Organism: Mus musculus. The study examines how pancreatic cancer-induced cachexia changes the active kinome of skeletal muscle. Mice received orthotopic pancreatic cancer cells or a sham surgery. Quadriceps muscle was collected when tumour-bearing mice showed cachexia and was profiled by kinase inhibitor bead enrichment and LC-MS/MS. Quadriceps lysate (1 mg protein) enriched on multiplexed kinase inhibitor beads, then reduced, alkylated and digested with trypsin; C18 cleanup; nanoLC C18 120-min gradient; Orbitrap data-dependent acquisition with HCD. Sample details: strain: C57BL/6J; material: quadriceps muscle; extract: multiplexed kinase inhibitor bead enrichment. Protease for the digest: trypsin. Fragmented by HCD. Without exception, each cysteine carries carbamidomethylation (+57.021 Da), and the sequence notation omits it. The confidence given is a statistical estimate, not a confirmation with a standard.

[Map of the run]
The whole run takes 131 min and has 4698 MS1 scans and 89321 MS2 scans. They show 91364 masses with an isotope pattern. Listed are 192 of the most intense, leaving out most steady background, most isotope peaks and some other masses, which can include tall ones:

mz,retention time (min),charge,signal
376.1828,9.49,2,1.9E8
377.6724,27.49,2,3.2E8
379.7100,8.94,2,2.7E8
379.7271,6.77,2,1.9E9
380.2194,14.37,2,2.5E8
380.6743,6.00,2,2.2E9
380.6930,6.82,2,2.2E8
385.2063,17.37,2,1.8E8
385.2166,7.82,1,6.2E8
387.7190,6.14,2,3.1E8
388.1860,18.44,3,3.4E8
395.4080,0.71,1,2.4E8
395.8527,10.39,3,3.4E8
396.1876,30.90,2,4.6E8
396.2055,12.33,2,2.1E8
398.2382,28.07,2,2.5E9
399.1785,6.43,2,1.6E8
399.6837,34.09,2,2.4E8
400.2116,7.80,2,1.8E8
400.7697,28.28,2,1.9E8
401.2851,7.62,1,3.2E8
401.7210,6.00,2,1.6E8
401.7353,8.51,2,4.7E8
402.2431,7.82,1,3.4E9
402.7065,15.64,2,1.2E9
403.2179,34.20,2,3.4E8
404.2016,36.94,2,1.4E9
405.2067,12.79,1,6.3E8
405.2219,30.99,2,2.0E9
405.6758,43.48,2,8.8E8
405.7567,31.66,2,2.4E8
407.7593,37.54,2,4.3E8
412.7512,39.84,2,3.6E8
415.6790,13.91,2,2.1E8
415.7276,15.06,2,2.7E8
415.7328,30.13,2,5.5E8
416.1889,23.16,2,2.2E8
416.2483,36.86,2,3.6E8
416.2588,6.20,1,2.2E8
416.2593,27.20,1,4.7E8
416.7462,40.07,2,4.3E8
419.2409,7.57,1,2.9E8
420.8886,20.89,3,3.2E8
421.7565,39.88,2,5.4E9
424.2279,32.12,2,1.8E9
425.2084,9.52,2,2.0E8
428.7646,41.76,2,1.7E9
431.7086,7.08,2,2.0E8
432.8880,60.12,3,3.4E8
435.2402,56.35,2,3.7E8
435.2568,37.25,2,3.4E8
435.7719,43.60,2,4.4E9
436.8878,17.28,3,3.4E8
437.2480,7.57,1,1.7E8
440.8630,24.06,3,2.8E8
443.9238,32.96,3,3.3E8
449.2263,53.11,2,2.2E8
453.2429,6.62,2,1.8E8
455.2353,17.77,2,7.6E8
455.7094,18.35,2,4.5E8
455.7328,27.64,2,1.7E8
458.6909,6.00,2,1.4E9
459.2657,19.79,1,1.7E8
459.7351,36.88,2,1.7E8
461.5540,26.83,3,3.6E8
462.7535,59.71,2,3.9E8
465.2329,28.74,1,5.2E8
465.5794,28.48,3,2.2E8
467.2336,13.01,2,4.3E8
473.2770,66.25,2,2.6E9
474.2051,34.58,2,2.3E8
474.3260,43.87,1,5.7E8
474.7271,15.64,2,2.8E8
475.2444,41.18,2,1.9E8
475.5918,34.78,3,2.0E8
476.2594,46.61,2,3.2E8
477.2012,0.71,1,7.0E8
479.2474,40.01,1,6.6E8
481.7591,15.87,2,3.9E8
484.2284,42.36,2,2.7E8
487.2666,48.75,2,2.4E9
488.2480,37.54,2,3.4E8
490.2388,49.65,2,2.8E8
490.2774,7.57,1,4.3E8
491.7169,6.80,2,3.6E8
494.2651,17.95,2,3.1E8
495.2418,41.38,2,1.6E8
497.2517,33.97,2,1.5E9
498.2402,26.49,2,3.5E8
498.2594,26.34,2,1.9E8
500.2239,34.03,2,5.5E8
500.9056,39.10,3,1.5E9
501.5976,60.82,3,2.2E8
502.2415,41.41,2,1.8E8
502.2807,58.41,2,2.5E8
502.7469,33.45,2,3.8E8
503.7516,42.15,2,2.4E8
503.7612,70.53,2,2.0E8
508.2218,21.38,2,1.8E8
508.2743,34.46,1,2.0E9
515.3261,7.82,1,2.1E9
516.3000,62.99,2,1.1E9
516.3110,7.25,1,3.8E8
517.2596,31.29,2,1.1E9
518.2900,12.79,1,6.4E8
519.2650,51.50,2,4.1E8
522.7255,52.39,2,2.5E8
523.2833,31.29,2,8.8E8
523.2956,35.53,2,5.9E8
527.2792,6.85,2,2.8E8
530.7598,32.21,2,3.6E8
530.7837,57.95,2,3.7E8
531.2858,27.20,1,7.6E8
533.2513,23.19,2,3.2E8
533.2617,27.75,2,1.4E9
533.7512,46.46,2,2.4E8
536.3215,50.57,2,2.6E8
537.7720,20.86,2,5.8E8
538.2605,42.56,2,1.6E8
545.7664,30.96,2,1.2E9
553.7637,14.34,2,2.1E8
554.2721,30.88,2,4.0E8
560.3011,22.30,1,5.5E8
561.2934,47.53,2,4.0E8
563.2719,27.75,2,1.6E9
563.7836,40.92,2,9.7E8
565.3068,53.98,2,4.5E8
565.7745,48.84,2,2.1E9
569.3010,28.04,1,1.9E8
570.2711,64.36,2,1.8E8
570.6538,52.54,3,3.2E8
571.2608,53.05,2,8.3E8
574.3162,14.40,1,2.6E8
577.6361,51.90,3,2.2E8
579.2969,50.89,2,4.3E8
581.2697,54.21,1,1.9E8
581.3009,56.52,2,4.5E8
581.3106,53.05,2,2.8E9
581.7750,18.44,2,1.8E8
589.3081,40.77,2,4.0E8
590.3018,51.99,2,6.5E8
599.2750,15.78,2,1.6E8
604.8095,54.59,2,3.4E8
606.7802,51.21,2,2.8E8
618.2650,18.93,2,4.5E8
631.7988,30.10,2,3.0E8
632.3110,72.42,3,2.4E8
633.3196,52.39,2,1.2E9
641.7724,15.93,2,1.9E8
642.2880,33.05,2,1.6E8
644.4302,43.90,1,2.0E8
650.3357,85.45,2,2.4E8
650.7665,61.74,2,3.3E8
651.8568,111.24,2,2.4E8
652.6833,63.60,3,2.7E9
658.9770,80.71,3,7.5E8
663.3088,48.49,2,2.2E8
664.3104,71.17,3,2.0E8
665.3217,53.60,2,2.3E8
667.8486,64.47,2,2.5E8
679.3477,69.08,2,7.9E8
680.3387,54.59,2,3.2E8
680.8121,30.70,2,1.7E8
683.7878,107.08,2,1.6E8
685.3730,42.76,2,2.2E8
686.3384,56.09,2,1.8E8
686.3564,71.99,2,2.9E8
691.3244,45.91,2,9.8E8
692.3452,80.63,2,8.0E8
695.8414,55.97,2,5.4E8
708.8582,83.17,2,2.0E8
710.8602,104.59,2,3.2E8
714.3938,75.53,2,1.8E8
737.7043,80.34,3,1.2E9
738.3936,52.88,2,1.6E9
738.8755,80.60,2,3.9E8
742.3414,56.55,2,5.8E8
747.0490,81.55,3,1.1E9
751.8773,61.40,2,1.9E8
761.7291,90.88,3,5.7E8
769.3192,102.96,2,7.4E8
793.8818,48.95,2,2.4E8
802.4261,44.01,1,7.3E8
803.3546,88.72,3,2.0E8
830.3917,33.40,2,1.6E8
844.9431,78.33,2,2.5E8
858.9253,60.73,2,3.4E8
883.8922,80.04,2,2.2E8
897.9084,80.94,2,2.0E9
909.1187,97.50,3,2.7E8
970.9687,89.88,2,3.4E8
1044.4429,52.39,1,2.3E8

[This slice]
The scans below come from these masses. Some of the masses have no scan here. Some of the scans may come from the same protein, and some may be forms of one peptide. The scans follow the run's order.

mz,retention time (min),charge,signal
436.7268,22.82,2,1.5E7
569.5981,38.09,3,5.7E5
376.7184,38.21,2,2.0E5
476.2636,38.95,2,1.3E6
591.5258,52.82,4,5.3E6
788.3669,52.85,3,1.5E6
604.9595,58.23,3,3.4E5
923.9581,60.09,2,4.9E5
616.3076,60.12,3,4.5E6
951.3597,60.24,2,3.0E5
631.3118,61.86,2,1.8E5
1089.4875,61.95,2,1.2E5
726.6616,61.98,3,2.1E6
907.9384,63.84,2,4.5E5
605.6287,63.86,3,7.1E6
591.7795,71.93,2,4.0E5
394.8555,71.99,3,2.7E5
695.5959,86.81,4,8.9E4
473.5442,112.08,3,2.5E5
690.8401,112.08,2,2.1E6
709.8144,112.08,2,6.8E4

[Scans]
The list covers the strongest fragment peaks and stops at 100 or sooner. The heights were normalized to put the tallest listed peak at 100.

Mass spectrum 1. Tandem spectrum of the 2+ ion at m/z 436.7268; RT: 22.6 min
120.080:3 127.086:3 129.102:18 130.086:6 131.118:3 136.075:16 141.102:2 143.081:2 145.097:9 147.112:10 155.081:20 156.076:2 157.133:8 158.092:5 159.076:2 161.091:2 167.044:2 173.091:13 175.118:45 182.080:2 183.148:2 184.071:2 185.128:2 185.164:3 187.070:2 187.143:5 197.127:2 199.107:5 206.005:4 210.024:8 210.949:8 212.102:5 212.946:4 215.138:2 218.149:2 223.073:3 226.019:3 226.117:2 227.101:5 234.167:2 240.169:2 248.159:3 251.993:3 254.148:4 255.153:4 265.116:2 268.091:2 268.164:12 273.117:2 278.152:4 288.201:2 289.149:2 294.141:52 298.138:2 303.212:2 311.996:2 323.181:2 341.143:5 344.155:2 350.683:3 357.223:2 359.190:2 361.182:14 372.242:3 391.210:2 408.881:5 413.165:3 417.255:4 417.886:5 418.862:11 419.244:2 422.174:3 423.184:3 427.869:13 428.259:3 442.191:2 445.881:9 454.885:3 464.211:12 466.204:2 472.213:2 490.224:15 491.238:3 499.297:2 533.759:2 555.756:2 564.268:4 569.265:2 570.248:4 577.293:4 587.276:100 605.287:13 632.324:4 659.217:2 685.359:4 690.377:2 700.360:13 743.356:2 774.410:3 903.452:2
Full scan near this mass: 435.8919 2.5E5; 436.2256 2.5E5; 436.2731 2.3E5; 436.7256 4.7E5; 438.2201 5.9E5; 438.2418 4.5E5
Leading candidate: ATLPEADR
ID confidence: high, 99%
Interpreted peaks: a(2) 145.10; b(2)-H2O 155.08; y(1)-NH3 158.09; int(AD-CO) 159.08; b(2) 173.09; y(1) 175.12; int(AD) 187.07; int(TL-CO) 187.14; int(TL-H2O) 197.13; int(PE-CO) 199.11; int(TL) 215.14; int(PE) 227.10; b(3)-H2O 268.16; y(2)-NH3 273.12; y(5)^2 294.14; int(PEA) 298.14; y(3)-NH3 344.16; y(6)^2 350.68; y(3) 361.18; int(PEAD) 413.17; y(4)-H2O 472.21; y(4) 490.22; y(5)-H2O 569.27; y(5)-NH3 570.25; y(5) 587.28; y(6) 700.36

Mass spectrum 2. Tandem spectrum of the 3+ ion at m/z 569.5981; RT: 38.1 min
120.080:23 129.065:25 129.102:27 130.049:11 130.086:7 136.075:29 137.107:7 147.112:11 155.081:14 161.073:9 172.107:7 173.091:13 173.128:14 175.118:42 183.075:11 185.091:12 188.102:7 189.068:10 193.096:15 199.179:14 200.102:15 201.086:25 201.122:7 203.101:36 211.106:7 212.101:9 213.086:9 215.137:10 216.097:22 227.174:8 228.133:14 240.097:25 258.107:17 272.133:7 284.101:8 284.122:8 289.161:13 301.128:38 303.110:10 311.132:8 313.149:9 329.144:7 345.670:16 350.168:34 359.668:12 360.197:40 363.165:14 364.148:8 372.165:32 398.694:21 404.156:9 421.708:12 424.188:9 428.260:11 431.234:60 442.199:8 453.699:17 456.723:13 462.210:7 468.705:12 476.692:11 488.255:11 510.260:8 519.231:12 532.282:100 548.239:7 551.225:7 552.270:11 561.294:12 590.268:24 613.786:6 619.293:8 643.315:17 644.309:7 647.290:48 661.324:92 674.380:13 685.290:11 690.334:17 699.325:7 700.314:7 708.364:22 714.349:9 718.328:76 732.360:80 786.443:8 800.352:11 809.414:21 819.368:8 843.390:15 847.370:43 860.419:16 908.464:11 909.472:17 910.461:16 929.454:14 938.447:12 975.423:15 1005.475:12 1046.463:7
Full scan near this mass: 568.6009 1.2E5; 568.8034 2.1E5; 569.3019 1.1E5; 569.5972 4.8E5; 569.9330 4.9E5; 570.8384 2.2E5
Leading candidate: YHAFAGAEQAETAANR
ID confidence: high, 99%
Interpreted peaks: immonium F 120.08; int(AG) 129.07; immonium Y 136.08; int(TA-H2O) 155.08; int(QA-CO) 172.11; int(TA) 173.09; y(1) 175.12; int(AE-H2O) 183.08; int(QA) 200.10; int(AE) 201.09; int(EQ-H2O) 240.10; int(EQ) 258.11; y(2)-NH3 272.13; y(2) 289.16; b(2) 301.13; int(AEQ-H2O) 311.13; int(AEQ) 329.14; b(7)^2 359.67; y(3) 360.20; b(3) 372.17; y(8)-H2O^2 421.71; b(8)^2 424.19; y(4) 431.23; b(4) 519.23; y(5) 532.28; b(5) 590.27; a(6) 619.29; y(6)-H2O 643.32; b(6) 647.29; y(6) 661.32; a(7) 690.33; b(7)-H2O 700.31; y(7)-H2O 714.35; b(7) 718.33; y(7) 732.36; y(8)-NH3 843.39; b(8) 847.37; y(8) 860.42; b(9) 975.42; b(10) 1046.46

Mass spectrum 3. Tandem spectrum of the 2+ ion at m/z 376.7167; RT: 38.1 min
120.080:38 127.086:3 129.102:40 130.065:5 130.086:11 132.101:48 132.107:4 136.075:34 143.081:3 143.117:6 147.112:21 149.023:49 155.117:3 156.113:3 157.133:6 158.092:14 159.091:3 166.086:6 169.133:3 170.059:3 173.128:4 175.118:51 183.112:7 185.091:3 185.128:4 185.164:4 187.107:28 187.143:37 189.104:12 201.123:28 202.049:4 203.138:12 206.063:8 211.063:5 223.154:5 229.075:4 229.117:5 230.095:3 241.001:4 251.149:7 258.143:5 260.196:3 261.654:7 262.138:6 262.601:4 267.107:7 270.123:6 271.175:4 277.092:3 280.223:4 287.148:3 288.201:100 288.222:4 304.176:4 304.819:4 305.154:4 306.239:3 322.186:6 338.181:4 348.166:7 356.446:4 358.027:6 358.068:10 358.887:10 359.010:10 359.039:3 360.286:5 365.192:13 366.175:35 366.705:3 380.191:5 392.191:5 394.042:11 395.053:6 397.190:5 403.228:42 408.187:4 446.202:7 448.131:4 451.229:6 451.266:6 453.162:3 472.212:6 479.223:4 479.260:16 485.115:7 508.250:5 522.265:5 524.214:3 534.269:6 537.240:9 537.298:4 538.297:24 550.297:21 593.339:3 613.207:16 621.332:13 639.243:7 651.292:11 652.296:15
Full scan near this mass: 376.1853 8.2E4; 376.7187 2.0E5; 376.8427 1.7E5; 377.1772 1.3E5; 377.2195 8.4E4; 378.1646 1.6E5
Leading candidate: VEHIAAL
ID confidence: fairly high, 90%
Interpreted peaks: y(1) 132.10; y(2)-H2O 185.13; a(2) 201.12; y(2) 203.14; b(2) 229.12; a(3) 338.18; b(3)-H2O 348.17; b(3) 366.18; a(4) 451.27; b(4) 479.26; b(5) 550.30; a(6) 593.34; b(6) 621.33

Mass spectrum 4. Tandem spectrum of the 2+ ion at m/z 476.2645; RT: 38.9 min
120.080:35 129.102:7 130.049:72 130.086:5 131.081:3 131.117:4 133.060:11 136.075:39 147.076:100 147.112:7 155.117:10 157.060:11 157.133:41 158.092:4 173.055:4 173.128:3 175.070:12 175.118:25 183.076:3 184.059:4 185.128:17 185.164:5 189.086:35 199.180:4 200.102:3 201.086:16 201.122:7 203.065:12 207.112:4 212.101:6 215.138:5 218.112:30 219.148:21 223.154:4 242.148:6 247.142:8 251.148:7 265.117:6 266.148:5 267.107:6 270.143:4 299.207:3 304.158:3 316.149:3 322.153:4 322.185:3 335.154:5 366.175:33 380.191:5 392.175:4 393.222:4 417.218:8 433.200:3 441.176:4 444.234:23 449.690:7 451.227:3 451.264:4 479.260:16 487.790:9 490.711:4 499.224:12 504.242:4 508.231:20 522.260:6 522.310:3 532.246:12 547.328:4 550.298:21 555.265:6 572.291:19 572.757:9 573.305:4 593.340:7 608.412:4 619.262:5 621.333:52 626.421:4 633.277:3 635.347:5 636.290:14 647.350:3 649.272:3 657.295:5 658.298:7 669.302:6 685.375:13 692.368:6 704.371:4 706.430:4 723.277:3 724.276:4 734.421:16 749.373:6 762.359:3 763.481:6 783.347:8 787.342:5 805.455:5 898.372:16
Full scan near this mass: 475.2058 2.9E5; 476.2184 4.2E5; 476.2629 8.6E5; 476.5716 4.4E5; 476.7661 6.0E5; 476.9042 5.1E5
Compared with scan 3, the neutral mass is about 199.10 Da heavier. Shared peaks include scan 3's b(3), b(4), b(5) and b(6).
Leading candidate: VEHIAALAQ
ID confidence: high, 99%
Interpreted peaks: y(1)-NH3 130.05; y(1) 147.08; y(2)-H2O 200.10; y(2)-NH3 201.09; a(2) 201.12; y(2) 218.11; int(HIA) 322.19; b(3) 366.18; int(EHI) 380.19; int(HIAA) 393.22; int(EHIA) 451.23; a(4) 451.26; b(4) 479.26; b(5) 550.30; a(6) 593.34; b(6) 621.33; b(7) 734.42; b(8) 805.46

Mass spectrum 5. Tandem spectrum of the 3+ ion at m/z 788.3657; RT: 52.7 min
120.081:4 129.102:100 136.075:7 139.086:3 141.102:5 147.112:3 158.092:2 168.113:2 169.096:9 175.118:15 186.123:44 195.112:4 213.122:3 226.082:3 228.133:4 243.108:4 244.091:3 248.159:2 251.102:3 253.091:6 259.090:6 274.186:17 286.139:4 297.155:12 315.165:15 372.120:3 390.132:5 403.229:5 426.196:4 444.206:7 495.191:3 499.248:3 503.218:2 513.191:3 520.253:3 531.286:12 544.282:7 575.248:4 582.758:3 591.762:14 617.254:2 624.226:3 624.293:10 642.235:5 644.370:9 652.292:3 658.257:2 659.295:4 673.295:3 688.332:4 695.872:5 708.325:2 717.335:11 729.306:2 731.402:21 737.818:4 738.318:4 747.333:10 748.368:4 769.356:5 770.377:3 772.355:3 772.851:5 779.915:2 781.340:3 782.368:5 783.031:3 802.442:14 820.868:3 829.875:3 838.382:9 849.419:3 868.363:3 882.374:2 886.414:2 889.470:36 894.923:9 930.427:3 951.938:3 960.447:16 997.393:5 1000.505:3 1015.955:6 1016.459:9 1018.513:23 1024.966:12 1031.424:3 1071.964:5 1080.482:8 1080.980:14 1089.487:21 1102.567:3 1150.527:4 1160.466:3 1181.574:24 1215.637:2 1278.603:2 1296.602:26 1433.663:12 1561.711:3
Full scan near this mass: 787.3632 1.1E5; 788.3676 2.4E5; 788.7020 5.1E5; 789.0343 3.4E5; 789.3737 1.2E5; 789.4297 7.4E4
Leading candidate: GKEEMLNQHDYESASLQEVR
ID confidence: high, 99%
Interpreted peaks: immonium Y 136.08; y(1)-NH3 158.09; b(2)-H2O 168.11; b(2)-NH3 169.10; y(1) 175.12; b(2) 186.12; int(LN) 228.13; int(NQ) 243.11; int(HD) 253.09; int(EE) 259.09; y(2) 274.19; b(3)-H2O 297.16; b(3) 315.17; int(EEM-H2O) 372.12; int(EEM) 390.13; y(3) 403.23; b(4)-H2O 426.20; b(4) 444.21; int(NQHD) 495.19; int(EEML) 503.22; y(4) 531.29; b(5) 575.25; b(10)-H2O^2 582.76; b(10)^2 591.76; y(5) 644.37; b(11)^2 673.30; b(6) 688.33; y(12)-H2O^2 708.33; y(12)^2 717.34; b(12)-NH3^2 729.31; y(6) 731.40; b(12)^2 737.82; b(12)^2 isotope 738.32; y(19)^3 769.36; y(13)-H2O^2 772.36; y(13)-NH3^2 772.85; precursor-H2O^3 782.37; y(7) 802.44; y(14)-NH3^2 829.88; y(14)^2 838.38; y(15)-NH3^2 886.41; y(8) 889.47; y(15)^2 894.92; b(8) 930.43; y(16)-NH3^2 951.94; y(16)^2 960.45; y(9)-H2O 1000.51; y(17)-H2O^2 1015.96; y(17)-NH3^2 1016.46; y(9) 1018.51; y(17)^2 1024.97; y(18)-H2O^2 1080.48; y(18)-NH3^2 1080.98; y(18)^2 1089.49; y(10) 1181.57; y(11) 1296.60; y(12) 1433.66; y(13) 1561.71

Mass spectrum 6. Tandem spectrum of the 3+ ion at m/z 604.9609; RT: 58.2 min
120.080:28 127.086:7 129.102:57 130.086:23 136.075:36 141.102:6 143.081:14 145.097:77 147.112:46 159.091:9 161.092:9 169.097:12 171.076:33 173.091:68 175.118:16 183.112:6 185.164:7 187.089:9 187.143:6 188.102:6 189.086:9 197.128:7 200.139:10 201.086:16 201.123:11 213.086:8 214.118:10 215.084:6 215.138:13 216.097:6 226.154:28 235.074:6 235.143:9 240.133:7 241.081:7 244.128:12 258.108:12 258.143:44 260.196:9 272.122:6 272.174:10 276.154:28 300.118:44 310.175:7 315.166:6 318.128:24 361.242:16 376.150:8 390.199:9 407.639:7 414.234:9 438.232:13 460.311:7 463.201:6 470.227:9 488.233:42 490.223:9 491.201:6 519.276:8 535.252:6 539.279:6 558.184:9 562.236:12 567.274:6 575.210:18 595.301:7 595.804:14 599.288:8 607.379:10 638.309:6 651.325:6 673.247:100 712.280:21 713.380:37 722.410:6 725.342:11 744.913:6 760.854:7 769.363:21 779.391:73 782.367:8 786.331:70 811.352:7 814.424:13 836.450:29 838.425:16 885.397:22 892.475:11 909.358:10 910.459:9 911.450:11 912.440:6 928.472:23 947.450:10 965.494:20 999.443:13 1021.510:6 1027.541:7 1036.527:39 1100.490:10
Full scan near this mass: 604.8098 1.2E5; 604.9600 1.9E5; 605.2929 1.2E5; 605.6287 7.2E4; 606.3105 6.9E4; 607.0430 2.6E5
Leading candidate: M[Oxidation]LDAED[Dehydrated]IVNTPKPDEK
ID confidence: low, 60%
Also possible: M[Oxidation]LDAE[Dehydrated]DIVNTPKPDEK (very low, 15%); M[Oxidation]LD[Dehydrated]AEDIVNTPKPDEK (very low, 10%)
The doubt is over which residue is modified.
Interpreted peaks, assuming the first: y(1)-H2O 129.10; y(1)-NH3 130.09; y(1) 147.11; y(3)-H2O^2 187.09; b(2)-CH4SO 197.13; y(2)-H2O 258.14; y(2) 276.15; int(D[Dehydrated]IV) 310.18; int(VNT) 315.17; b(3) 376.15; int(PKPD) 438.23; y(4)-H2O 470.23; y(4) 488.23; int(PKPDE) 567.27; precursor-NH3^3 599.29; b(6) 673.25; y(6) 713.38; b(14)-NH3^2 760.85; b(14)^2 769.36; b(7) 786.33; y(7) 814.42; b(8) 885.40; y(8)-H2O 910.46; y(8)-NH3 911.45; y(8) 928.47; b(9) 999.44; y(9) 1027.54; b(10) 1100.49

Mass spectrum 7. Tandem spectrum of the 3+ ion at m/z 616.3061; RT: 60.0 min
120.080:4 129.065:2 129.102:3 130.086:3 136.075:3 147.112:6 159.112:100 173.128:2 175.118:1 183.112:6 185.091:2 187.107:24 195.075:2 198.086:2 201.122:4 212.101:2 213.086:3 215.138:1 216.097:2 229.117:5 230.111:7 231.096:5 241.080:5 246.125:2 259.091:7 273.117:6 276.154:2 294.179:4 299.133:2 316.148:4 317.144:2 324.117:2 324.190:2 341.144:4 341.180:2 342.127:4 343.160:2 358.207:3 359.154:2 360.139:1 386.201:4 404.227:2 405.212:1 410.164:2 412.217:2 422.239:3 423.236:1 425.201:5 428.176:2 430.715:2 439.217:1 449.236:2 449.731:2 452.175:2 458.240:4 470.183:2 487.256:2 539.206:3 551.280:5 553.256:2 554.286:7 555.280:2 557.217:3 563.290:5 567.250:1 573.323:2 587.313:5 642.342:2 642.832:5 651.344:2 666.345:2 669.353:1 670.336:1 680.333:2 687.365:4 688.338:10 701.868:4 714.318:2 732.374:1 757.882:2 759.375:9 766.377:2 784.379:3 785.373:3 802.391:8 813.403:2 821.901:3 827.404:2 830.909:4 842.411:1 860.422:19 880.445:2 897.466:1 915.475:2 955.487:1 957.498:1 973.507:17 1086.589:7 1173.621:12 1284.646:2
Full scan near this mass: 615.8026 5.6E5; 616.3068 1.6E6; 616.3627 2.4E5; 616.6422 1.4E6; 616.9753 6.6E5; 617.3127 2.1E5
Leading candidate: SVEETQSLLTAHEQFK
ID confidence: high, 99%
Interpreted peaks: immonium F 120.08; y(1)-H2O 129.10; y(1)-NH3 130.09; y(1) 147.11; a(2) 159.11; int(SL-CO) 173.13; int(SL-H2O) 183.11; b(2) 187.11; int(QS-H2O) 198.09; int(SL) 201.12; int(TQ-H2O) 212.10; int(ET-H2O) 213.09; int(LT) 215.14; int(QS) 216.10; int(VE) 229.12; int(TQ) 230.11; int(ET) 231.10; int(EE-H2O) 241.08; int(EE) 259.09; y(2) 294.18; int(TQS-H2O) 299.13; b(3) 316.15; int(TQS) 317.14; int(ETQ-H2O) 341.14; int(EET-H2O) 342.13; int(ETQ) 359.15; int(EET) 360.14; y(3)-H2O 404.23; y(3)-NH3 405.21; y(3) 422.24; int(LTAH) 423.24; y(7)^2 430.72; y(8)^2 487.26; y(4) 551.28; y(10)^2 587.31; y(11)-H2O^2 642.34; y(11)-NH3^2 642.83; y(11)^2 651.34; y(5) 688.34; y(12)^2 701.87; y(6) 759.38; y(14)-H2O^2 821.90; y(14)^2 830.91; y(7)-H2O 842.41; y(7) 860.42; y(15)^2 880.45; y(8)-H2O 955.49; y(8) 973.51; y(9) 1086.59; y(10) 1173.62; y(11)-NH3 1284.65

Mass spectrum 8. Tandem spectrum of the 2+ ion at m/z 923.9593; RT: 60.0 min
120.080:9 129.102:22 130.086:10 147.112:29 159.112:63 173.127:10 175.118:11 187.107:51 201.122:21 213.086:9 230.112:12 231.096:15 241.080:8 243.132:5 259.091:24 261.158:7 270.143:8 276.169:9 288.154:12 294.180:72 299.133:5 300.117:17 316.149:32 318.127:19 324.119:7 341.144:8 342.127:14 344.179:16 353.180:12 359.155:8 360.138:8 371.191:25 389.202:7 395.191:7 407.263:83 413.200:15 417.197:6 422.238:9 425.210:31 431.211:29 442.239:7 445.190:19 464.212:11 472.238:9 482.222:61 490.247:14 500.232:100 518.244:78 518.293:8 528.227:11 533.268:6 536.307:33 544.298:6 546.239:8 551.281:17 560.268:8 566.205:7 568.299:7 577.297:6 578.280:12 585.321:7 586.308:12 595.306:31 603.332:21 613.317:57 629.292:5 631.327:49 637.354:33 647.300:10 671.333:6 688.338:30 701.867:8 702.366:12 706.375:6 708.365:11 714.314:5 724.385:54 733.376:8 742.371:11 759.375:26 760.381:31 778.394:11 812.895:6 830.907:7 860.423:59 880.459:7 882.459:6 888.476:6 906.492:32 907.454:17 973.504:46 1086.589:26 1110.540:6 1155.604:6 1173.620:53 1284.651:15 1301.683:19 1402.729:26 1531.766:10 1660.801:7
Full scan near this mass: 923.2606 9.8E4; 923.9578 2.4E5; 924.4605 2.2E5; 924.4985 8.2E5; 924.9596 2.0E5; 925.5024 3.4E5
The same neutral mass as scan 7, in a different charge state and at about the same time. The peaks in common include scan 7's y(5), y(6), y(7), y(8), y(9), y(10), y(12)^2 and y(14)^2.
Leading candidate: SVEETQSLLTAHEQFK
ID confidence: high, 99%
Interpreted peaks: immonium F 120.08; y(1)-H2O 129.10; y(1)-NH3 130.09; y(1) 147.11; a(2) 159.11; b(2) 187.11; y(2)-H2O 276.17; a(3) 288.15; y(2) 294.18; b(3) 316.15; int(ETQ-H2O) 341.14; int(EET-H2O) 342.13; int(ETQ) 359.16; int(EET) 360.14; a(4) 417.20; y(3) 422.24; b(4) 445.19; a(5) 518.24; b(5)-H2O 528.23; y(4)-H2O 533.27; b(5) 546.24; y(4) 551.28; y(5) 688.34; y(12)^2 701.87; y(12)^2 isotope 702.37; y(6) 759.38; y(14)^2 830.91; y(7) 860.42; y(8) 973.50; y(9) 1086.59; y(10)-H2O 1155.60; y(10) 1173.62; y(11)-NH3 1284.65; y(11) 1301.68; y(12) 1402.73; y(13) 1531.77; y(14) 1660.80

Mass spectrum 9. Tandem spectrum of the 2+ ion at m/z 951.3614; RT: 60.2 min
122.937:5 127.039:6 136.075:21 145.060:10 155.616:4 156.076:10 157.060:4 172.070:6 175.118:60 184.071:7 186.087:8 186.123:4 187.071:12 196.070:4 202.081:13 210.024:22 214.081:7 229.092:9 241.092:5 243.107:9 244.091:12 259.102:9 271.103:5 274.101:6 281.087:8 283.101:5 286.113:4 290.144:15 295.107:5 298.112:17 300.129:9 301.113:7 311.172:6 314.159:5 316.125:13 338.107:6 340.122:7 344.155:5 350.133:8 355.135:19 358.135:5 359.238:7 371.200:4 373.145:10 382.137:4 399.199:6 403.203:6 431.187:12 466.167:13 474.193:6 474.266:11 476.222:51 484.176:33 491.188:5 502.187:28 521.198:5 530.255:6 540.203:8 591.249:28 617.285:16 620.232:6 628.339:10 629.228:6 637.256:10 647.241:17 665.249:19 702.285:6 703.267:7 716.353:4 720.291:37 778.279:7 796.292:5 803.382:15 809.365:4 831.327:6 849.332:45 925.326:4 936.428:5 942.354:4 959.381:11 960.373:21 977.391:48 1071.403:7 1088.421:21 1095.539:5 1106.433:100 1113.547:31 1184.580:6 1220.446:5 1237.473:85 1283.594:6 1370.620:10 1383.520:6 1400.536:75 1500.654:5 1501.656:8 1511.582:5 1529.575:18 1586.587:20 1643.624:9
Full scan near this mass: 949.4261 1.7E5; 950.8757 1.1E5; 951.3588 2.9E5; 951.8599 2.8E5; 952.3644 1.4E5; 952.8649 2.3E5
Leading candidate: SGGGGGEYMEQEEDWDR
ID confidence: high, 99%
Interpreted peaks: immonium Y 136.08; b(2) 145.06; int(GGG) 172.07; y(1) 175.12; b(3)-H2O 184.07; int(GE) 187.07; b(3) 202.08; int(GGGG) 229.09; b(4)-H2O 241.09; int(GGE) 244.09; b(4) 259.10; y(2) 290.14; int(YM) 295.11; b(5)-H2O 298.11; int(GGGE) 301.11; b(5) 316.13; int(GEY) 350.13; b(6)-H2O 355.14; b(6) 373.15; a(7) 474.19; y(3) 476.22; b(7)-H2O 484.18; b(7) 502.19; y(4) 591.25; a(8) 637.26; b(8)-H2O 647.24; b(8) 665.25; y(5)-H2O 702.29; y(5)-NH3 703.27; y(5) 720.29; b(9)-H2O 778.28; b(9) 796.29; y(6)-H2O 831.33; y(6) 849.33; b(10) 925.33; precursor-H2O^2 942.35; y(7)-H2O 959.38; y(7)-NH3 960.37; y(7) 977.39; y(8)-H2O 1088.42; y(8) 1106.43; y(9)-NH3 1220.45; y(9) 1237.47; y(10)-NH3 1383.52; y(10) 1400.54; y(11) 1529.58; y(12) 1586.59; y(13) 1643.62

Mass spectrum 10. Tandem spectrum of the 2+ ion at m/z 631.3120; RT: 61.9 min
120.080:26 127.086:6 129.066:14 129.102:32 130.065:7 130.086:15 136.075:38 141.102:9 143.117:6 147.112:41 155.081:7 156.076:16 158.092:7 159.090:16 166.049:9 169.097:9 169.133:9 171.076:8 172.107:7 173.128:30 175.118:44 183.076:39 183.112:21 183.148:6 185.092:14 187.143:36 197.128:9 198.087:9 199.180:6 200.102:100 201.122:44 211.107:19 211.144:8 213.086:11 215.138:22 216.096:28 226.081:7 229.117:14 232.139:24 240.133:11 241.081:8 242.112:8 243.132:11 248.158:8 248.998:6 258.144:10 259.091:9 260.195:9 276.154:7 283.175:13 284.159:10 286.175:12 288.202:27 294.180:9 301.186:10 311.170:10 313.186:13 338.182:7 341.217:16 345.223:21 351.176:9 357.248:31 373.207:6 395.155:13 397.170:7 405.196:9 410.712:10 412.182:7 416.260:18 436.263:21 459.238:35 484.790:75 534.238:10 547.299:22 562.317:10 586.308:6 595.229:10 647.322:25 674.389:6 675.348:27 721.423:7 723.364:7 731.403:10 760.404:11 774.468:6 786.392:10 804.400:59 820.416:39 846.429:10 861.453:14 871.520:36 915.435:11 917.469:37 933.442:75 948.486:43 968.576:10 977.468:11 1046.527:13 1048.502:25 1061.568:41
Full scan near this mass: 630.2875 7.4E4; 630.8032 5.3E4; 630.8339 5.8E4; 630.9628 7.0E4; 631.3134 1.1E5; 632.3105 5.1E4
Leading candidate: AGSLEEQMAGLR
ID confidence: high, 99%
Interpreted peaks: b(2) 129.07; y(1)-NH3 158.09; y(1) 175.12; b(3)-H2O 198.09; b(3) 216.10; int(GSL-H2O) 240.13; int(GSL) 258.14; y(2) 288.20; b(4)-H2O 311.17; y(6)^2 338.18; y(3) 345.22; y(4) 416.26; y(5) 547.30; y(7)-H2O 786.39; y(7) 804.40; y(8)-H2O 915.44; y(8) 933.44; y(9) 1046.53

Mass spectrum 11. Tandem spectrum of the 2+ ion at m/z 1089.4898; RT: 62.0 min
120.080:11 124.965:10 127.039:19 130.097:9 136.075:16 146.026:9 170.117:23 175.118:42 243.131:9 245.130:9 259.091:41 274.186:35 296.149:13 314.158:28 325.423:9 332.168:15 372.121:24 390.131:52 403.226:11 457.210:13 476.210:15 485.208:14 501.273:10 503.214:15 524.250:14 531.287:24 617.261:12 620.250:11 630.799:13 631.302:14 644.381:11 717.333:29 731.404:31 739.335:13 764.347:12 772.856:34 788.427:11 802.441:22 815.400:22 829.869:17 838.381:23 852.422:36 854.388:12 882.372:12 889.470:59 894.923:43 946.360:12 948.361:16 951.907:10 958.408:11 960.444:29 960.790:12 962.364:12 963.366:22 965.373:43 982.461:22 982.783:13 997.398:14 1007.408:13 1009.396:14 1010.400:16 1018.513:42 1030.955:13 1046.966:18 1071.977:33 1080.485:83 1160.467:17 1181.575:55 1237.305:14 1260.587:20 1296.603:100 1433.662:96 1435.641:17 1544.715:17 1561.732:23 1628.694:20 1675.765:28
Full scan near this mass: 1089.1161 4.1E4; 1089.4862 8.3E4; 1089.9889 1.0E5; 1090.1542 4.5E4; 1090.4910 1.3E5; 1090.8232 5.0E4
Against scan 5, the neutral mass is about 185.11 Da lighter. The peaks in common include that scan's y(10), y(11), y(12), y(12)^2, y(13), y(14)^2, y(15)^2 and y(16)^2. Shifted by that mass: scan 5's b(4) to 259.09 (b(2) here), b(5) to 390.13 (b(3) here), b(6) to 503.21 (b(4) here).
Leading candidate: EEMLNQHDYESASLQEVR
ID confidence: high, 99%
Interpreted peaks: immonium Y 136.08; y(1) 175.12; int(ML) 245.13; b(2) 259.09; y(2) 274.19; b(3)-H2O 372.12; b(3) 390.13; y(3) 403.23; b(4)-H2O 485.21; b(4) 503.21; y(4) 531.29; b(5) 617.26; y(12)^2 717.33; y(6) 731.40; y(13)-NH3^2 772.86; y(7) 802.44; y(14)-NH3^2 829.87; y(14)^2 838.38; b(7) 882.37; y(8) 889.47; y(15)^2 894.92; y(16)^2 960.44; b(8) 997.40; y(9) 1018.51; precursor-H2O^2 1080.49; b(9) 1160.47; y(10) 1181.58; y(11) 1296.60; y(12) 1433.66; y(13) 1561.73; y(14) 1675.77

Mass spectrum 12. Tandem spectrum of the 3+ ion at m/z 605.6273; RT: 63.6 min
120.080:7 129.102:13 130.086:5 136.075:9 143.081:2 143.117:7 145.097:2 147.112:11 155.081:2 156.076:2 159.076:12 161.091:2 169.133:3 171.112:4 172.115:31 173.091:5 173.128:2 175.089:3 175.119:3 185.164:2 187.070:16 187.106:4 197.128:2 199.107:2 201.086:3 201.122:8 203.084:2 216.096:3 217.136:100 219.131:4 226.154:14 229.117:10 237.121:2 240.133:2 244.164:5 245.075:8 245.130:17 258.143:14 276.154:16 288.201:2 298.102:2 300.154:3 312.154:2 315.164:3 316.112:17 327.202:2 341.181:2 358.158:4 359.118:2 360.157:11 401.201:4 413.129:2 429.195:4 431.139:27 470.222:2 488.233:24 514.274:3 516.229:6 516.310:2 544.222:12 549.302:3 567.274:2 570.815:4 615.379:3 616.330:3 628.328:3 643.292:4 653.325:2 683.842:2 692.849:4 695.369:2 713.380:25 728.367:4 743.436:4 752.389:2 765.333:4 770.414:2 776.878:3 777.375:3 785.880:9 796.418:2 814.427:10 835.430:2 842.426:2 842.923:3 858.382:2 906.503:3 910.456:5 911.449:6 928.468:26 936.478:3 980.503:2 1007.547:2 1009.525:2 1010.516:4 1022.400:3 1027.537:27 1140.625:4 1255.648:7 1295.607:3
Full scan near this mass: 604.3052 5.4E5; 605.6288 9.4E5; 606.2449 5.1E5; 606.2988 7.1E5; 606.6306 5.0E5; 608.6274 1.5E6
Leading candidate: MLDAEDIVNTPKPDEK
ID confidence: high, 99%
Interpreted peaks: y(1)-H2O 129.10; y(1)-NH3 130.09; y(1) 147.11; int(DA-CO) 159.08; int(TP-CO) 171.11; int(AE-CO) 173.09; int(DA) 187.07; int(TP) 199.11; int(AE) 201.09; int(LD-CO) 201.12; int(NT) 216.10; a(2) 217.14; int(PK) 226.15; int(LD) 229.12; int(ED) 245.08; b(2) 245.13; y(2)-H2O 258.14; y(2) 276.15; int(DAE-H2O) 298.10; y(5)-NH3^2 300.15; int(VNT) 315.16; int(DAE) 316.11; int(IVN) 327.20; int(KPD) 341.18; int(EDI) 358.16; b(3) 360.16; int(LDAE) 429.20; int(DAED) 431.14; y(4)-H2O 470.22; y(4) 488.23; y(9)^2 514.27; int(PKPDE) 567.27; y(10)^2 570.82; y(5) 616.33; y(11)^2 628.33; y(12)-H2O^2 683.84; y(12)^2 692.85; y(6)-H2O 695.37; y(6) 713.38; y(13)^2 728.37; y(14)-H2O^2 776.88; y(14)-H2O^2 isotope 777.38; y(14)^2 785.88; y(7)-H2O 796.42; y(7) 814.43; y(15)^2 842.43; y(15)^2 isotope 842.92; y(8)-H2O 910.46; y(8)-NH3 911.45; y(8) 928.47; y(9)-H2O 1009.53; y(9)-NH3 1010.52; y(9) 1027.54; y(10) 1140.63; y(11) 1255.65
Another precursor seems to contribute: MATYQVVELR, 2+, precursor 605.32. Ions: y(1) 175.12; b(2) 203.08; y(2) 288.20; y(4) 516.31; y(5) 615.38; y(6) 743.44; y(7) 906.50; y(8) 1007.55

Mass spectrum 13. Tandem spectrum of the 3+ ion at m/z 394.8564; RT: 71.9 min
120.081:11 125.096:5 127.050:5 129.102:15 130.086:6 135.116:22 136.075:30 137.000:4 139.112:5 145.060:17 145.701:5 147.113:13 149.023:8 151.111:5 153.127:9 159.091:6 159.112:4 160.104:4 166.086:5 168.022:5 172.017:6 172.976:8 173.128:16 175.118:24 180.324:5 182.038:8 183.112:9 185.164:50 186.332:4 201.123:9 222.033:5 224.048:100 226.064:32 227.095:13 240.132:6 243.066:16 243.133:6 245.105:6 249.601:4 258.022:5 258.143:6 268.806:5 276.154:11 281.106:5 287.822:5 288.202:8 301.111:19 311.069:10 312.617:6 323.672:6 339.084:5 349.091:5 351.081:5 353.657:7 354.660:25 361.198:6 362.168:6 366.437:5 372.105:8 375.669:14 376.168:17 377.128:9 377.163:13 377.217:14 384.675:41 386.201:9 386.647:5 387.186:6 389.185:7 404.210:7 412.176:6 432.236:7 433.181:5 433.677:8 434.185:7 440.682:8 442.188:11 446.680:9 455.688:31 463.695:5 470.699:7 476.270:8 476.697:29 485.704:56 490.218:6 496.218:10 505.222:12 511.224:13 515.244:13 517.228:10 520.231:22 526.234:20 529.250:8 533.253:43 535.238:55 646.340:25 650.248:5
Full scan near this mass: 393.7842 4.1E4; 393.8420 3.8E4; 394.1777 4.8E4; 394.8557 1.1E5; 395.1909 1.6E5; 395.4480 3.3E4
Leading candidate: LVSDIANAWR with a calcium ion in place of two protons (+37.947 Da) (unlocalised)
ID confidence: fairly high, 90%
Interpreted peaks: immonium W 159.09; y(1) 175.12; a(2) 185.16; y(2) 361.20; precursor-NH3^3 389.19; y(3) 432.24; y(7)-H2O^2 433.18; y(7)-NH3^2 433.68; y(7)^2 442.19; y(8)-H2O^2 476.70; y(8)^2 485.70; y(9)-H2O^2 526.23; y(4)-NH3 529.25; y(9)^2 535.24

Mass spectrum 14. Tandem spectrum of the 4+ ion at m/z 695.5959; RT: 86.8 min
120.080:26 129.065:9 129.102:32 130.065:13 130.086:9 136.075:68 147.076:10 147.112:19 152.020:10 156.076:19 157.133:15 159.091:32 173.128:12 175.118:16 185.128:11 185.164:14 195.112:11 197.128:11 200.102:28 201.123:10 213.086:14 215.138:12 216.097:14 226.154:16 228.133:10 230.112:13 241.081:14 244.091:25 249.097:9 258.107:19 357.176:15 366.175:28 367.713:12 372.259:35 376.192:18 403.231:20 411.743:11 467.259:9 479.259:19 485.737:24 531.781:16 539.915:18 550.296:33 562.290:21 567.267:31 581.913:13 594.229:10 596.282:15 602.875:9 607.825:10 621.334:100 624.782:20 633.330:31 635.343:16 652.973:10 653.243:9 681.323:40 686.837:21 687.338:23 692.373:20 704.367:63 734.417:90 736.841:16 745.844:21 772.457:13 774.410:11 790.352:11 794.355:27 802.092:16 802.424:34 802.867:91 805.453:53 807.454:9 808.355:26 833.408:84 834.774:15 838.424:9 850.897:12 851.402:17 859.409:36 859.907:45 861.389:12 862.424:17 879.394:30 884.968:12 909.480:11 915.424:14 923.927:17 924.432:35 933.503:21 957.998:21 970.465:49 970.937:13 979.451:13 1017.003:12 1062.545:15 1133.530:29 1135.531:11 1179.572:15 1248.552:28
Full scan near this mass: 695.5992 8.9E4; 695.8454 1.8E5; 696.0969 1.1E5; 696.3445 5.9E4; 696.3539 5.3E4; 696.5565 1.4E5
Compared with scan 4, this peptide measures about 1827.84 Da heavier. Shared peaks include that scan's b(3), b(4), b(5), b(6), b(7) and b(8).
Leading candidate: VEHIAALAQELNELDYHEAASVNSR
ID confidence: high, 99%
Interpreted peaks: immonium Y 136.08; int(IA-CO) 157.13; y(1) 175.12; int(IA) 185.13; int(AQ) 200.10; a(2) 201.12; int(NE-CO) 216.10; int(LN) 228.13; int(AAS) 230.11; int(NE) 244.09; int(QE) 258.11; int(ELN) 357.18; b(3) 366.18; b(7)^2 367.71; y(3) 376.19; b(8)^2 403.23; b(9)^2 467.26; b(4) 479.26; y(9)^2 485.74; b(10)^2 531.78; b(5) 550.30; y(5) 562.29; y(10)^2 567.27; b(6) 621.33; y(11)^2 624.78; y(6) 633.33; y(12)^2 681.32; y(7)-NH3 687.34; y(7) 704.37; b(7) 734.42; y(13)-H2O^2 736.84; y(13)^2 745.84; y(14)-NH3^2 794.36; y(14)^2 802.87; b(8) 805.45; y(8) 833.41; y(15)-NH3^2 850.90; y(15)-NH3^2 isotope 851.40; y(15)^2 859.41; y(15)^2 isotope 859.91; y(16)-NH3^2 915.42; y(16)^2 923.93; y(16)^2 isotope 924.43; y(9) 970.47; y(17)-NH3^2 979.45; b(10) 1062.55; y(10) 1133.53; y(11) 1248.55

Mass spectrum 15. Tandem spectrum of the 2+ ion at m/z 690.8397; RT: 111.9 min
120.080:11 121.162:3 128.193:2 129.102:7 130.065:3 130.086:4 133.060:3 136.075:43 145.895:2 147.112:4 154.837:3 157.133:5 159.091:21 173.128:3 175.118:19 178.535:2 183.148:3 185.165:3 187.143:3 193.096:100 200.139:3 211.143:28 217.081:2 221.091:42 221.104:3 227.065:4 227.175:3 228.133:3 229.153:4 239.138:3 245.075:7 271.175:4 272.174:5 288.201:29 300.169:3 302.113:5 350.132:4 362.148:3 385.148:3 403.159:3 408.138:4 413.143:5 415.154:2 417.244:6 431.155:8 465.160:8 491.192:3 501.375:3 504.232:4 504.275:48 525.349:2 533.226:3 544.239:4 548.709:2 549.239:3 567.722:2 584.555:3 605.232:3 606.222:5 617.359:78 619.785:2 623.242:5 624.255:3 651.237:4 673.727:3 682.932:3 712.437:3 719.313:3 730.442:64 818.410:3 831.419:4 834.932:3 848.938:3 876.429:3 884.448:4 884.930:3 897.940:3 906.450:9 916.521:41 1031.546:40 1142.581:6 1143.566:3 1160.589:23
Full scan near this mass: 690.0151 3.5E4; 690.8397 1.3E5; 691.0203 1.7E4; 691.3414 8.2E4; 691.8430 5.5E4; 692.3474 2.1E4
Leading candidate: GYEDWLLSEIR
ID confidence: high, 99%
Interpreted peaks: immonium Y 136.08; immonium W 159.09; y(1) 175.12; a(2) 193.10; int(SE) 217.08; b(2) 221.09; int(ED-H2O) 227.07; int(LL) 227.18; int(ED) 245.08; y(2)-NH3 271.18; int(WL-CO) 272.17; y(2) 288.20; int(WL) 300.17; int(DW) 302.11; b(3) 350.13; int(YED) 408.14; int(EDW-H2O) 413.14; y(3) 417.24; int(EDW) 431.16; b(4) 465.16; y(4) 504.28; int(EDWL) 544.24; y(5) 617.36; a(5) 623.24; b(5) 651.24; y(6)-H2O 712.44; y(6) 730.44; y(7) 916.52; y(8) 1031.55; y(9)-H2O 1142.58; y(9)-NH3 1143.57; y(9) 1160.59

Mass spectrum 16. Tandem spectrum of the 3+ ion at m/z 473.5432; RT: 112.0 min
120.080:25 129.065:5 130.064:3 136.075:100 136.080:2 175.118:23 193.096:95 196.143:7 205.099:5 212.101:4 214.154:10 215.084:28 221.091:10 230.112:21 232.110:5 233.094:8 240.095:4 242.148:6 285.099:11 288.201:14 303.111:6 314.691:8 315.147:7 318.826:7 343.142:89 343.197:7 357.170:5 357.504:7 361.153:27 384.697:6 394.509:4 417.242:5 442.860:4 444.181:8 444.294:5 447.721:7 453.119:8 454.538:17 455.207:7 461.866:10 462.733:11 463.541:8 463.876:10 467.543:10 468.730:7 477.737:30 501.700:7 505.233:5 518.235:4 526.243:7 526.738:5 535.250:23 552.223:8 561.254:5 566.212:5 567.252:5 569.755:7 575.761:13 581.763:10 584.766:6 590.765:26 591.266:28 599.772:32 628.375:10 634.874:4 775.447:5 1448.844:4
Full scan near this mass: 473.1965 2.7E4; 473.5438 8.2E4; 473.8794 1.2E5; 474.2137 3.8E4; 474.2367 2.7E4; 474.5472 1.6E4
Relative to scan 15, the neutral mass is about 37.94 Da heavier. Recurring here: scan 15's b(2), y(1) and y(2).
Leading candidate: GYEDWLLSEIR and a calcium ion in place of two protons (+37.947 Da), position not fixed by the fragments
ID confidence: fairly high, 90%
Interpreted peaks: immonium Y 136.08; y(1) 175.12; a(2) 193.10; b(2) 221.09; y(2) 288.20; y(8)^3 357.17; y(6)^2 384.70; y(10)^3 454.54; precursor-H2O^3 467.54; y(7)-H2O^2 468.73; y(7)^2 477.74; y(8)-H2O^2 526.24; y(8)-NH3^2 526.74; y(8)^2 535.25; y(9)-H2O^2 590.77; y(9)-H2O^2 isotope 591.27; y(9)^2 599.77

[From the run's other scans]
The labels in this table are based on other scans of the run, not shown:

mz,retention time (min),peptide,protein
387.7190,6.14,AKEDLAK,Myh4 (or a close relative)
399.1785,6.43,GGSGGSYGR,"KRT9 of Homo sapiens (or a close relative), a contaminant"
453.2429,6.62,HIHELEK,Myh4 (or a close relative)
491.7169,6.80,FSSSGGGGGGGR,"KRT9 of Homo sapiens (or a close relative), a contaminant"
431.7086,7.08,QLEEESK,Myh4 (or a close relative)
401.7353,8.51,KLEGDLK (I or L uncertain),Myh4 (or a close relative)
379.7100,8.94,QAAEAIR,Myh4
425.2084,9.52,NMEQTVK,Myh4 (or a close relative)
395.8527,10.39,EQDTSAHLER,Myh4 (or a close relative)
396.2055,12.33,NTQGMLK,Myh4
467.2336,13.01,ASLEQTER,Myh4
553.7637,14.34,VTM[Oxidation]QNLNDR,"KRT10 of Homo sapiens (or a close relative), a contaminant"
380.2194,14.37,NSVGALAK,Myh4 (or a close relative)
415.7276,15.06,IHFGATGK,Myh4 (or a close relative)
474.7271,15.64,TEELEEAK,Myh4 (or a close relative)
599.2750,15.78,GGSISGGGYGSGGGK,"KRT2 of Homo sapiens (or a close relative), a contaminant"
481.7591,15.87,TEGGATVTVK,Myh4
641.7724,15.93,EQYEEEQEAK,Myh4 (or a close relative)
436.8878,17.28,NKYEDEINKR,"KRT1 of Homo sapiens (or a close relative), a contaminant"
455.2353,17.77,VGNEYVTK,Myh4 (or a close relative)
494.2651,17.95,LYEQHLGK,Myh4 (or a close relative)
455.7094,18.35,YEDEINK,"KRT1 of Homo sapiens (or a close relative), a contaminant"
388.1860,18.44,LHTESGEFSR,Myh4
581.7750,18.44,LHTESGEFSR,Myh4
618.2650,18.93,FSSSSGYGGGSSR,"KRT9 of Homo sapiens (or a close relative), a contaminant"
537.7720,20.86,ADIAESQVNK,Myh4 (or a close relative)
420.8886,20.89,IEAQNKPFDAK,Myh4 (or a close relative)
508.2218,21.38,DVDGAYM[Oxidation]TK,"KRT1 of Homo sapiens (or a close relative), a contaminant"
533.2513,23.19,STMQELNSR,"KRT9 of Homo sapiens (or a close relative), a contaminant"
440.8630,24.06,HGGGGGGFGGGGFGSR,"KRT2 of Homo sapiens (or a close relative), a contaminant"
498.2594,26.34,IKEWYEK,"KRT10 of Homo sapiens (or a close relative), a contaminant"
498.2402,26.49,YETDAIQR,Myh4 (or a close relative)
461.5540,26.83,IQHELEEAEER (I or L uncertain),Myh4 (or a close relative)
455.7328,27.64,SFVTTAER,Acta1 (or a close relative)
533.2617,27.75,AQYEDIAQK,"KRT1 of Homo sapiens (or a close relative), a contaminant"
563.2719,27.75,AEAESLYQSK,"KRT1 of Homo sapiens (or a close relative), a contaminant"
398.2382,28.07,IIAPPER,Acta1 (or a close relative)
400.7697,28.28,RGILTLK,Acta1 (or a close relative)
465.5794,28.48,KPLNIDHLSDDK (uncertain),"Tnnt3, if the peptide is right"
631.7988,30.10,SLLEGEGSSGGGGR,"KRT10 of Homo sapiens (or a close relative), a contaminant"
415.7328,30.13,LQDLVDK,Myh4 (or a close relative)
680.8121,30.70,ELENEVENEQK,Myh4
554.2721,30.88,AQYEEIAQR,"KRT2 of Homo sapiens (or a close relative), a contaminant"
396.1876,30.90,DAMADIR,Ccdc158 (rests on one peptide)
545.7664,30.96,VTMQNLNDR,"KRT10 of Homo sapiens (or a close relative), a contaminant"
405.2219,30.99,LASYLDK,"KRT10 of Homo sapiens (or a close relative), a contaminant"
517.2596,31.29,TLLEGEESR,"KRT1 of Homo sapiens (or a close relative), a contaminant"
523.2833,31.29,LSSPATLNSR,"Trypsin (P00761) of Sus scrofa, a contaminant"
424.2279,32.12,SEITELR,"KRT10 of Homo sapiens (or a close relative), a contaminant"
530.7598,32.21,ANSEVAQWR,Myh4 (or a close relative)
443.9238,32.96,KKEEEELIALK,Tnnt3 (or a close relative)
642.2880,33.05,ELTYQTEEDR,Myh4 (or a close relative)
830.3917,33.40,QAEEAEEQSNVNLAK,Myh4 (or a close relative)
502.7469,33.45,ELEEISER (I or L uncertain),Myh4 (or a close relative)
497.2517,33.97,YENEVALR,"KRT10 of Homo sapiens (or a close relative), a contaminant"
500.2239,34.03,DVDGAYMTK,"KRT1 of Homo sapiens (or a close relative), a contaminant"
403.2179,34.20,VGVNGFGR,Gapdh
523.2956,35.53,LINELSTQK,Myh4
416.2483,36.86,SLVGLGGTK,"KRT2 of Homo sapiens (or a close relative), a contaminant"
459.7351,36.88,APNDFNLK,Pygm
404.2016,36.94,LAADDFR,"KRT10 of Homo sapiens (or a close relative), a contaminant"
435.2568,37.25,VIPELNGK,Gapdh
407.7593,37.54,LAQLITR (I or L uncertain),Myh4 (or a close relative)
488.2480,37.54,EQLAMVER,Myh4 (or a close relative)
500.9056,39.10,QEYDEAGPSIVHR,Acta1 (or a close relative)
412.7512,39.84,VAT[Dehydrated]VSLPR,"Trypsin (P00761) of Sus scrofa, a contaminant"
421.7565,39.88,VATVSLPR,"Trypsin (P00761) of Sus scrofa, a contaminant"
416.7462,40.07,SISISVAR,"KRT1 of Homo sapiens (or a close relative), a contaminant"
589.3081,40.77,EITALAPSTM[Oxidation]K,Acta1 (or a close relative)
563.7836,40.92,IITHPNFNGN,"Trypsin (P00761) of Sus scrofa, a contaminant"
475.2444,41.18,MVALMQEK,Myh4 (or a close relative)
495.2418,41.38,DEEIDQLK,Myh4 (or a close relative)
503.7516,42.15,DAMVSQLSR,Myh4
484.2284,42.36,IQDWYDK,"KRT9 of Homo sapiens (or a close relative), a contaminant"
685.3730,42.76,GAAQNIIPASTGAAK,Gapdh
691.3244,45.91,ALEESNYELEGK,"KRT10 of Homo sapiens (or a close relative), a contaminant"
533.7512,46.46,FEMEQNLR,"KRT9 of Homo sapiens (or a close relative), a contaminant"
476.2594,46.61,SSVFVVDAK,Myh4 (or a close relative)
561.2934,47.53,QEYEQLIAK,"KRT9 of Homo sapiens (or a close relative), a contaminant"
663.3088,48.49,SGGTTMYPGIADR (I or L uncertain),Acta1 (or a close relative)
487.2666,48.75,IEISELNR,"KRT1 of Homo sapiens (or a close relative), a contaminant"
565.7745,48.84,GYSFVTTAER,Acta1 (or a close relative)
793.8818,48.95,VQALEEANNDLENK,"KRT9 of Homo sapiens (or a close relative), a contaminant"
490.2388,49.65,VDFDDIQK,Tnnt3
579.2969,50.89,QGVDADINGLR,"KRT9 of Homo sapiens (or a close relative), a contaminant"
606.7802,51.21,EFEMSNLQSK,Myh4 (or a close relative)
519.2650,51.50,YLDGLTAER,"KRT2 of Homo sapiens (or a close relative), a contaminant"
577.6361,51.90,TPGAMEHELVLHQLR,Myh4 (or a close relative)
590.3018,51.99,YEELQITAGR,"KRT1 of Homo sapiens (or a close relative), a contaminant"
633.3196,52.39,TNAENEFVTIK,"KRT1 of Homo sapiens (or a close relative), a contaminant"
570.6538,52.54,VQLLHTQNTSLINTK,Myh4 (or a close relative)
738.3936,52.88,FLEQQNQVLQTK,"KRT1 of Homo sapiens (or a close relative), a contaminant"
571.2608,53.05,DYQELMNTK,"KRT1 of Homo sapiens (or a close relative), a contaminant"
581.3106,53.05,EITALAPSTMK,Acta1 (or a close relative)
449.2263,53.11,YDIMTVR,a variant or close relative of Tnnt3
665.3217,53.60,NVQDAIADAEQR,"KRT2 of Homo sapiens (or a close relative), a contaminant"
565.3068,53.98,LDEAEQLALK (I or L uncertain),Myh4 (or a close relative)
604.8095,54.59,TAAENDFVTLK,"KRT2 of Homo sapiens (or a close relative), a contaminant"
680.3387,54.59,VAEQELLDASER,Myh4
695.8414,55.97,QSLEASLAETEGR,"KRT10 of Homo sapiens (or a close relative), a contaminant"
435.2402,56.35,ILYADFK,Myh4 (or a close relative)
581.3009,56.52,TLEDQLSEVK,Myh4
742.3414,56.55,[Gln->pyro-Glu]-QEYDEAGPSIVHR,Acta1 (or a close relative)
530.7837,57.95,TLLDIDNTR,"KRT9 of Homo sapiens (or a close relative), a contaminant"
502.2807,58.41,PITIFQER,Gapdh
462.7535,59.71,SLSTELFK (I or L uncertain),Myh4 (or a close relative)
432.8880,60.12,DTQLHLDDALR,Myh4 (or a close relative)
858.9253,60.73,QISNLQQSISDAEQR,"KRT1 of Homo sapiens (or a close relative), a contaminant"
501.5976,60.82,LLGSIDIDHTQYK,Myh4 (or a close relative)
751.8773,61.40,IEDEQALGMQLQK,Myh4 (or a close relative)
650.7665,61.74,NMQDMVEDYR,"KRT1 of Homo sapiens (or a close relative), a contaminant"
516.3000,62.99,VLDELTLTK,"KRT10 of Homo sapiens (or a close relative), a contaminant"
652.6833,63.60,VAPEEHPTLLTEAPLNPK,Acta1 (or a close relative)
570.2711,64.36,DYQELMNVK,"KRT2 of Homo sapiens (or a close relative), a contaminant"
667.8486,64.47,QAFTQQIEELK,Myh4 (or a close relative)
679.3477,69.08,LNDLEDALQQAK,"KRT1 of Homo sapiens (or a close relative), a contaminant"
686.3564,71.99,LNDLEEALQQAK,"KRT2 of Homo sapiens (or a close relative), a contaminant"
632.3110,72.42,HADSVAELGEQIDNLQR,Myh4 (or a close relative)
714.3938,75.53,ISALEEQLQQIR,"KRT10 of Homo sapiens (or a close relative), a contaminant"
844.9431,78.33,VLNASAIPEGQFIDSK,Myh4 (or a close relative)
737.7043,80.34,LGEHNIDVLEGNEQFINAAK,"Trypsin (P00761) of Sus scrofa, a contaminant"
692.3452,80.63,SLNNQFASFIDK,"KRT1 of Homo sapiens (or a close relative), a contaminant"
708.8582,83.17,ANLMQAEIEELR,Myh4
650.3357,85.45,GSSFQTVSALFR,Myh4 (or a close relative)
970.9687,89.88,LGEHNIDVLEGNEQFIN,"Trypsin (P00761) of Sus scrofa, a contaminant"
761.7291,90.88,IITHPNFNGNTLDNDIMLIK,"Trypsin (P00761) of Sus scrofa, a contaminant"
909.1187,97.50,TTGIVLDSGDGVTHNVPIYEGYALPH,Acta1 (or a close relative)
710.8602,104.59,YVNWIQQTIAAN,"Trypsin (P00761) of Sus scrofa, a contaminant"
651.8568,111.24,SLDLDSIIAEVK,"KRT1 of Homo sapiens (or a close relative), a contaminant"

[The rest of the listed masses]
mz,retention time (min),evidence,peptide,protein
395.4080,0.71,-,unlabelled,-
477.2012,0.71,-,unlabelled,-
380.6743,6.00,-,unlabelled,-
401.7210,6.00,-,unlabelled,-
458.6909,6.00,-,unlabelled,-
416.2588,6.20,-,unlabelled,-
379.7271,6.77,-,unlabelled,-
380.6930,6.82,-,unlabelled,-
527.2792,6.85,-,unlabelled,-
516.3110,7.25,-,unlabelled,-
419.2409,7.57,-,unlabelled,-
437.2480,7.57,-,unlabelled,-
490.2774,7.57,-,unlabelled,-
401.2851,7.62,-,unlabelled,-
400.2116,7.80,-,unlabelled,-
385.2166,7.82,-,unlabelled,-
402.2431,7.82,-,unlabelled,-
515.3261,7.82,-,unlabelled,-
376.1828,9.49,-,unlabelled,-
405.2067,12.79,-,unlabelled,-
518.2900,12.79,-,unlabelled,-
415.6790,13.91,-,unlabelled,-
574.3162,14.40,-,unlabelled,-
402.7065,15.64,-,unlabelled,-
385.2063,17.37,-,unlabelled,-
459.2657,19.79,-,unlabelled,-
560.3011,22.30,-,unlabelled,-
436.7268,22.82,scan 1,ATLPEADR,Actn3
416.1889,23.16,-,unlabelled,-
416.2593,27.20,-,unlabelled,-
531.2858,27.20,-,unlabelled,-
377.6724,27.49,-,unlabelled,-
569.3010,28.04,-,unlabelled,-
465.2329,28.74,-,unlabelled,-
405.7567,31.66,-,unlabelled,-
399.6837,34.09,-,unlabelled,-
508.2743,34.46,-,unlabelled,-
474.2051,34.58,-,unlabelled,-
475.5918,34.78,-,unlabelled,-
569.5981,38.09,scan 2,YHAFAGAEQAETAANR,Actn3 (or a close relative)
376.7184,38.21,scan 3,VEHIAAL,Actn3
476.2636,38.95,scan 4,VEHIAALAQ,Actn3
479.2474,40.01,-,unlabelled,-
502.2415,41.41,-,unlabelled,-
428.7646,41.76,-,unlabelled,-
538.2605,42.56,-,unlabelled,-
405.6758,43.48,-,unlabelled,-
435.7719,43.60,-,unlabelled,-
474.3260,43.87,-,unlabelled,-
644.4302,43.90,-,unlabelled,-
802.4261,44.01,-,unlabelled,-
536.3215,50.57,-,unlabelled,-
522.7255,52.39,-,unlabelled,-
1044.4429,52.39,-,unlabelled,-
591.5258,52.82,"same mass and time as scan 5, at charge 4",GKEEMLNQHDYESASLQEVR,Actn3
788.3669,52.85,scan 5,GKEEMLNQHDYESASLQEVR,Actn3
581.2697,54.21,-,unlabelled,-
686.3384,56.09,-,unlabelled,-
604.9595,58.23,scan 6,M[Oxidation]LDAED[Dehydrated]IVNTPKPDEK (site uncertain),Actn3
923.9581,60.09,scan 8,SVEETQSLLTAHEQFK,Actn3
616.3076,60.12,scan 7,SVEETQSLLTAHEQFK,Actn3
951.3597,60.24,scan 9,SGGGGGEYMEQEEDWDR,Actn3
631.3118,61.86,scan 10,AGSLEEQMAGLR,Actn3
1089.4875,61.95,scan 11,EEMLNQHDYESASLQEVR,Actn3
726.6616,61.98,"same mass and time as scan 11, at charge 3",EEMLNQHDYESASLQEVR,Actn3
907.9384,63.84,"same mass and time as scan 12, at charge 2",MLDAEDIVNTPKPDEK,Actn3
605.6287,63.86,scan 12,MLDAEDIVNTPKPDEK,Actn3
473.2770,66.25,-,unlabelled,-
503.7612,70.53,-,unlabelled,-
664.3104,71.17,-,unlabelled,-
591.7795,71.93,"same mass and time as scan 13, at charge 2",LVSDIANAWR with a calcium ion in place of two protons (+37.947 Da) (unlocalised),Actn3
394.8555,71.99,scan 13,LVSDIANAWR + a calcium ion in place of two protons (+37.947 Da) (site open),Actn3
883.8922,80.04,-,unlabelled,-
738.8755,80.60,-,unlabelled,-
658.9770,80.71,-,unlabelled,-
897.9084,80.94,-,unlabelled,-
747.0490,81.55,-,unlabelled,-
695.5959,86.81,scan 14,VEHIAALAQELNELDYHEAASVNSR,Actn3
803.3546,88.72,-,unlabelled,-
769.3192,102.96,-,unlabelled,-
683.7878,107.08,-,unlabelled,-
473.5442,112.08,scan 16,"GYEDWLLSEIR, carrying a calcium ion in place of two protons (+37.947 Da) at an undetermined site",Actn3
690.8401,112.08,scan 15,GYEDWLLSEIR,Actn3
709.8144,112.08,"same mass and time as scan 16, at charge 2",GYEDWLLSEIR with a calcium ion in place of two protons (+37.947 Da) (unlocalised),Actn3

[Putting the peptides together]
- Scans 1, 2, 3, 4, 5, 6, 7, 8, 9, 10, 11, 12, 13, 14, 15 and 16: 13 peptides of Alpha-actinin-3 (Actn3, O88990). These scans cover residues 18-34, 234-249, 259-274, 373-382, 390-400, 425-444, 464-488, 553-576 and 674-685 of its 900 residues. 1 of the peptides could also come from a close relative.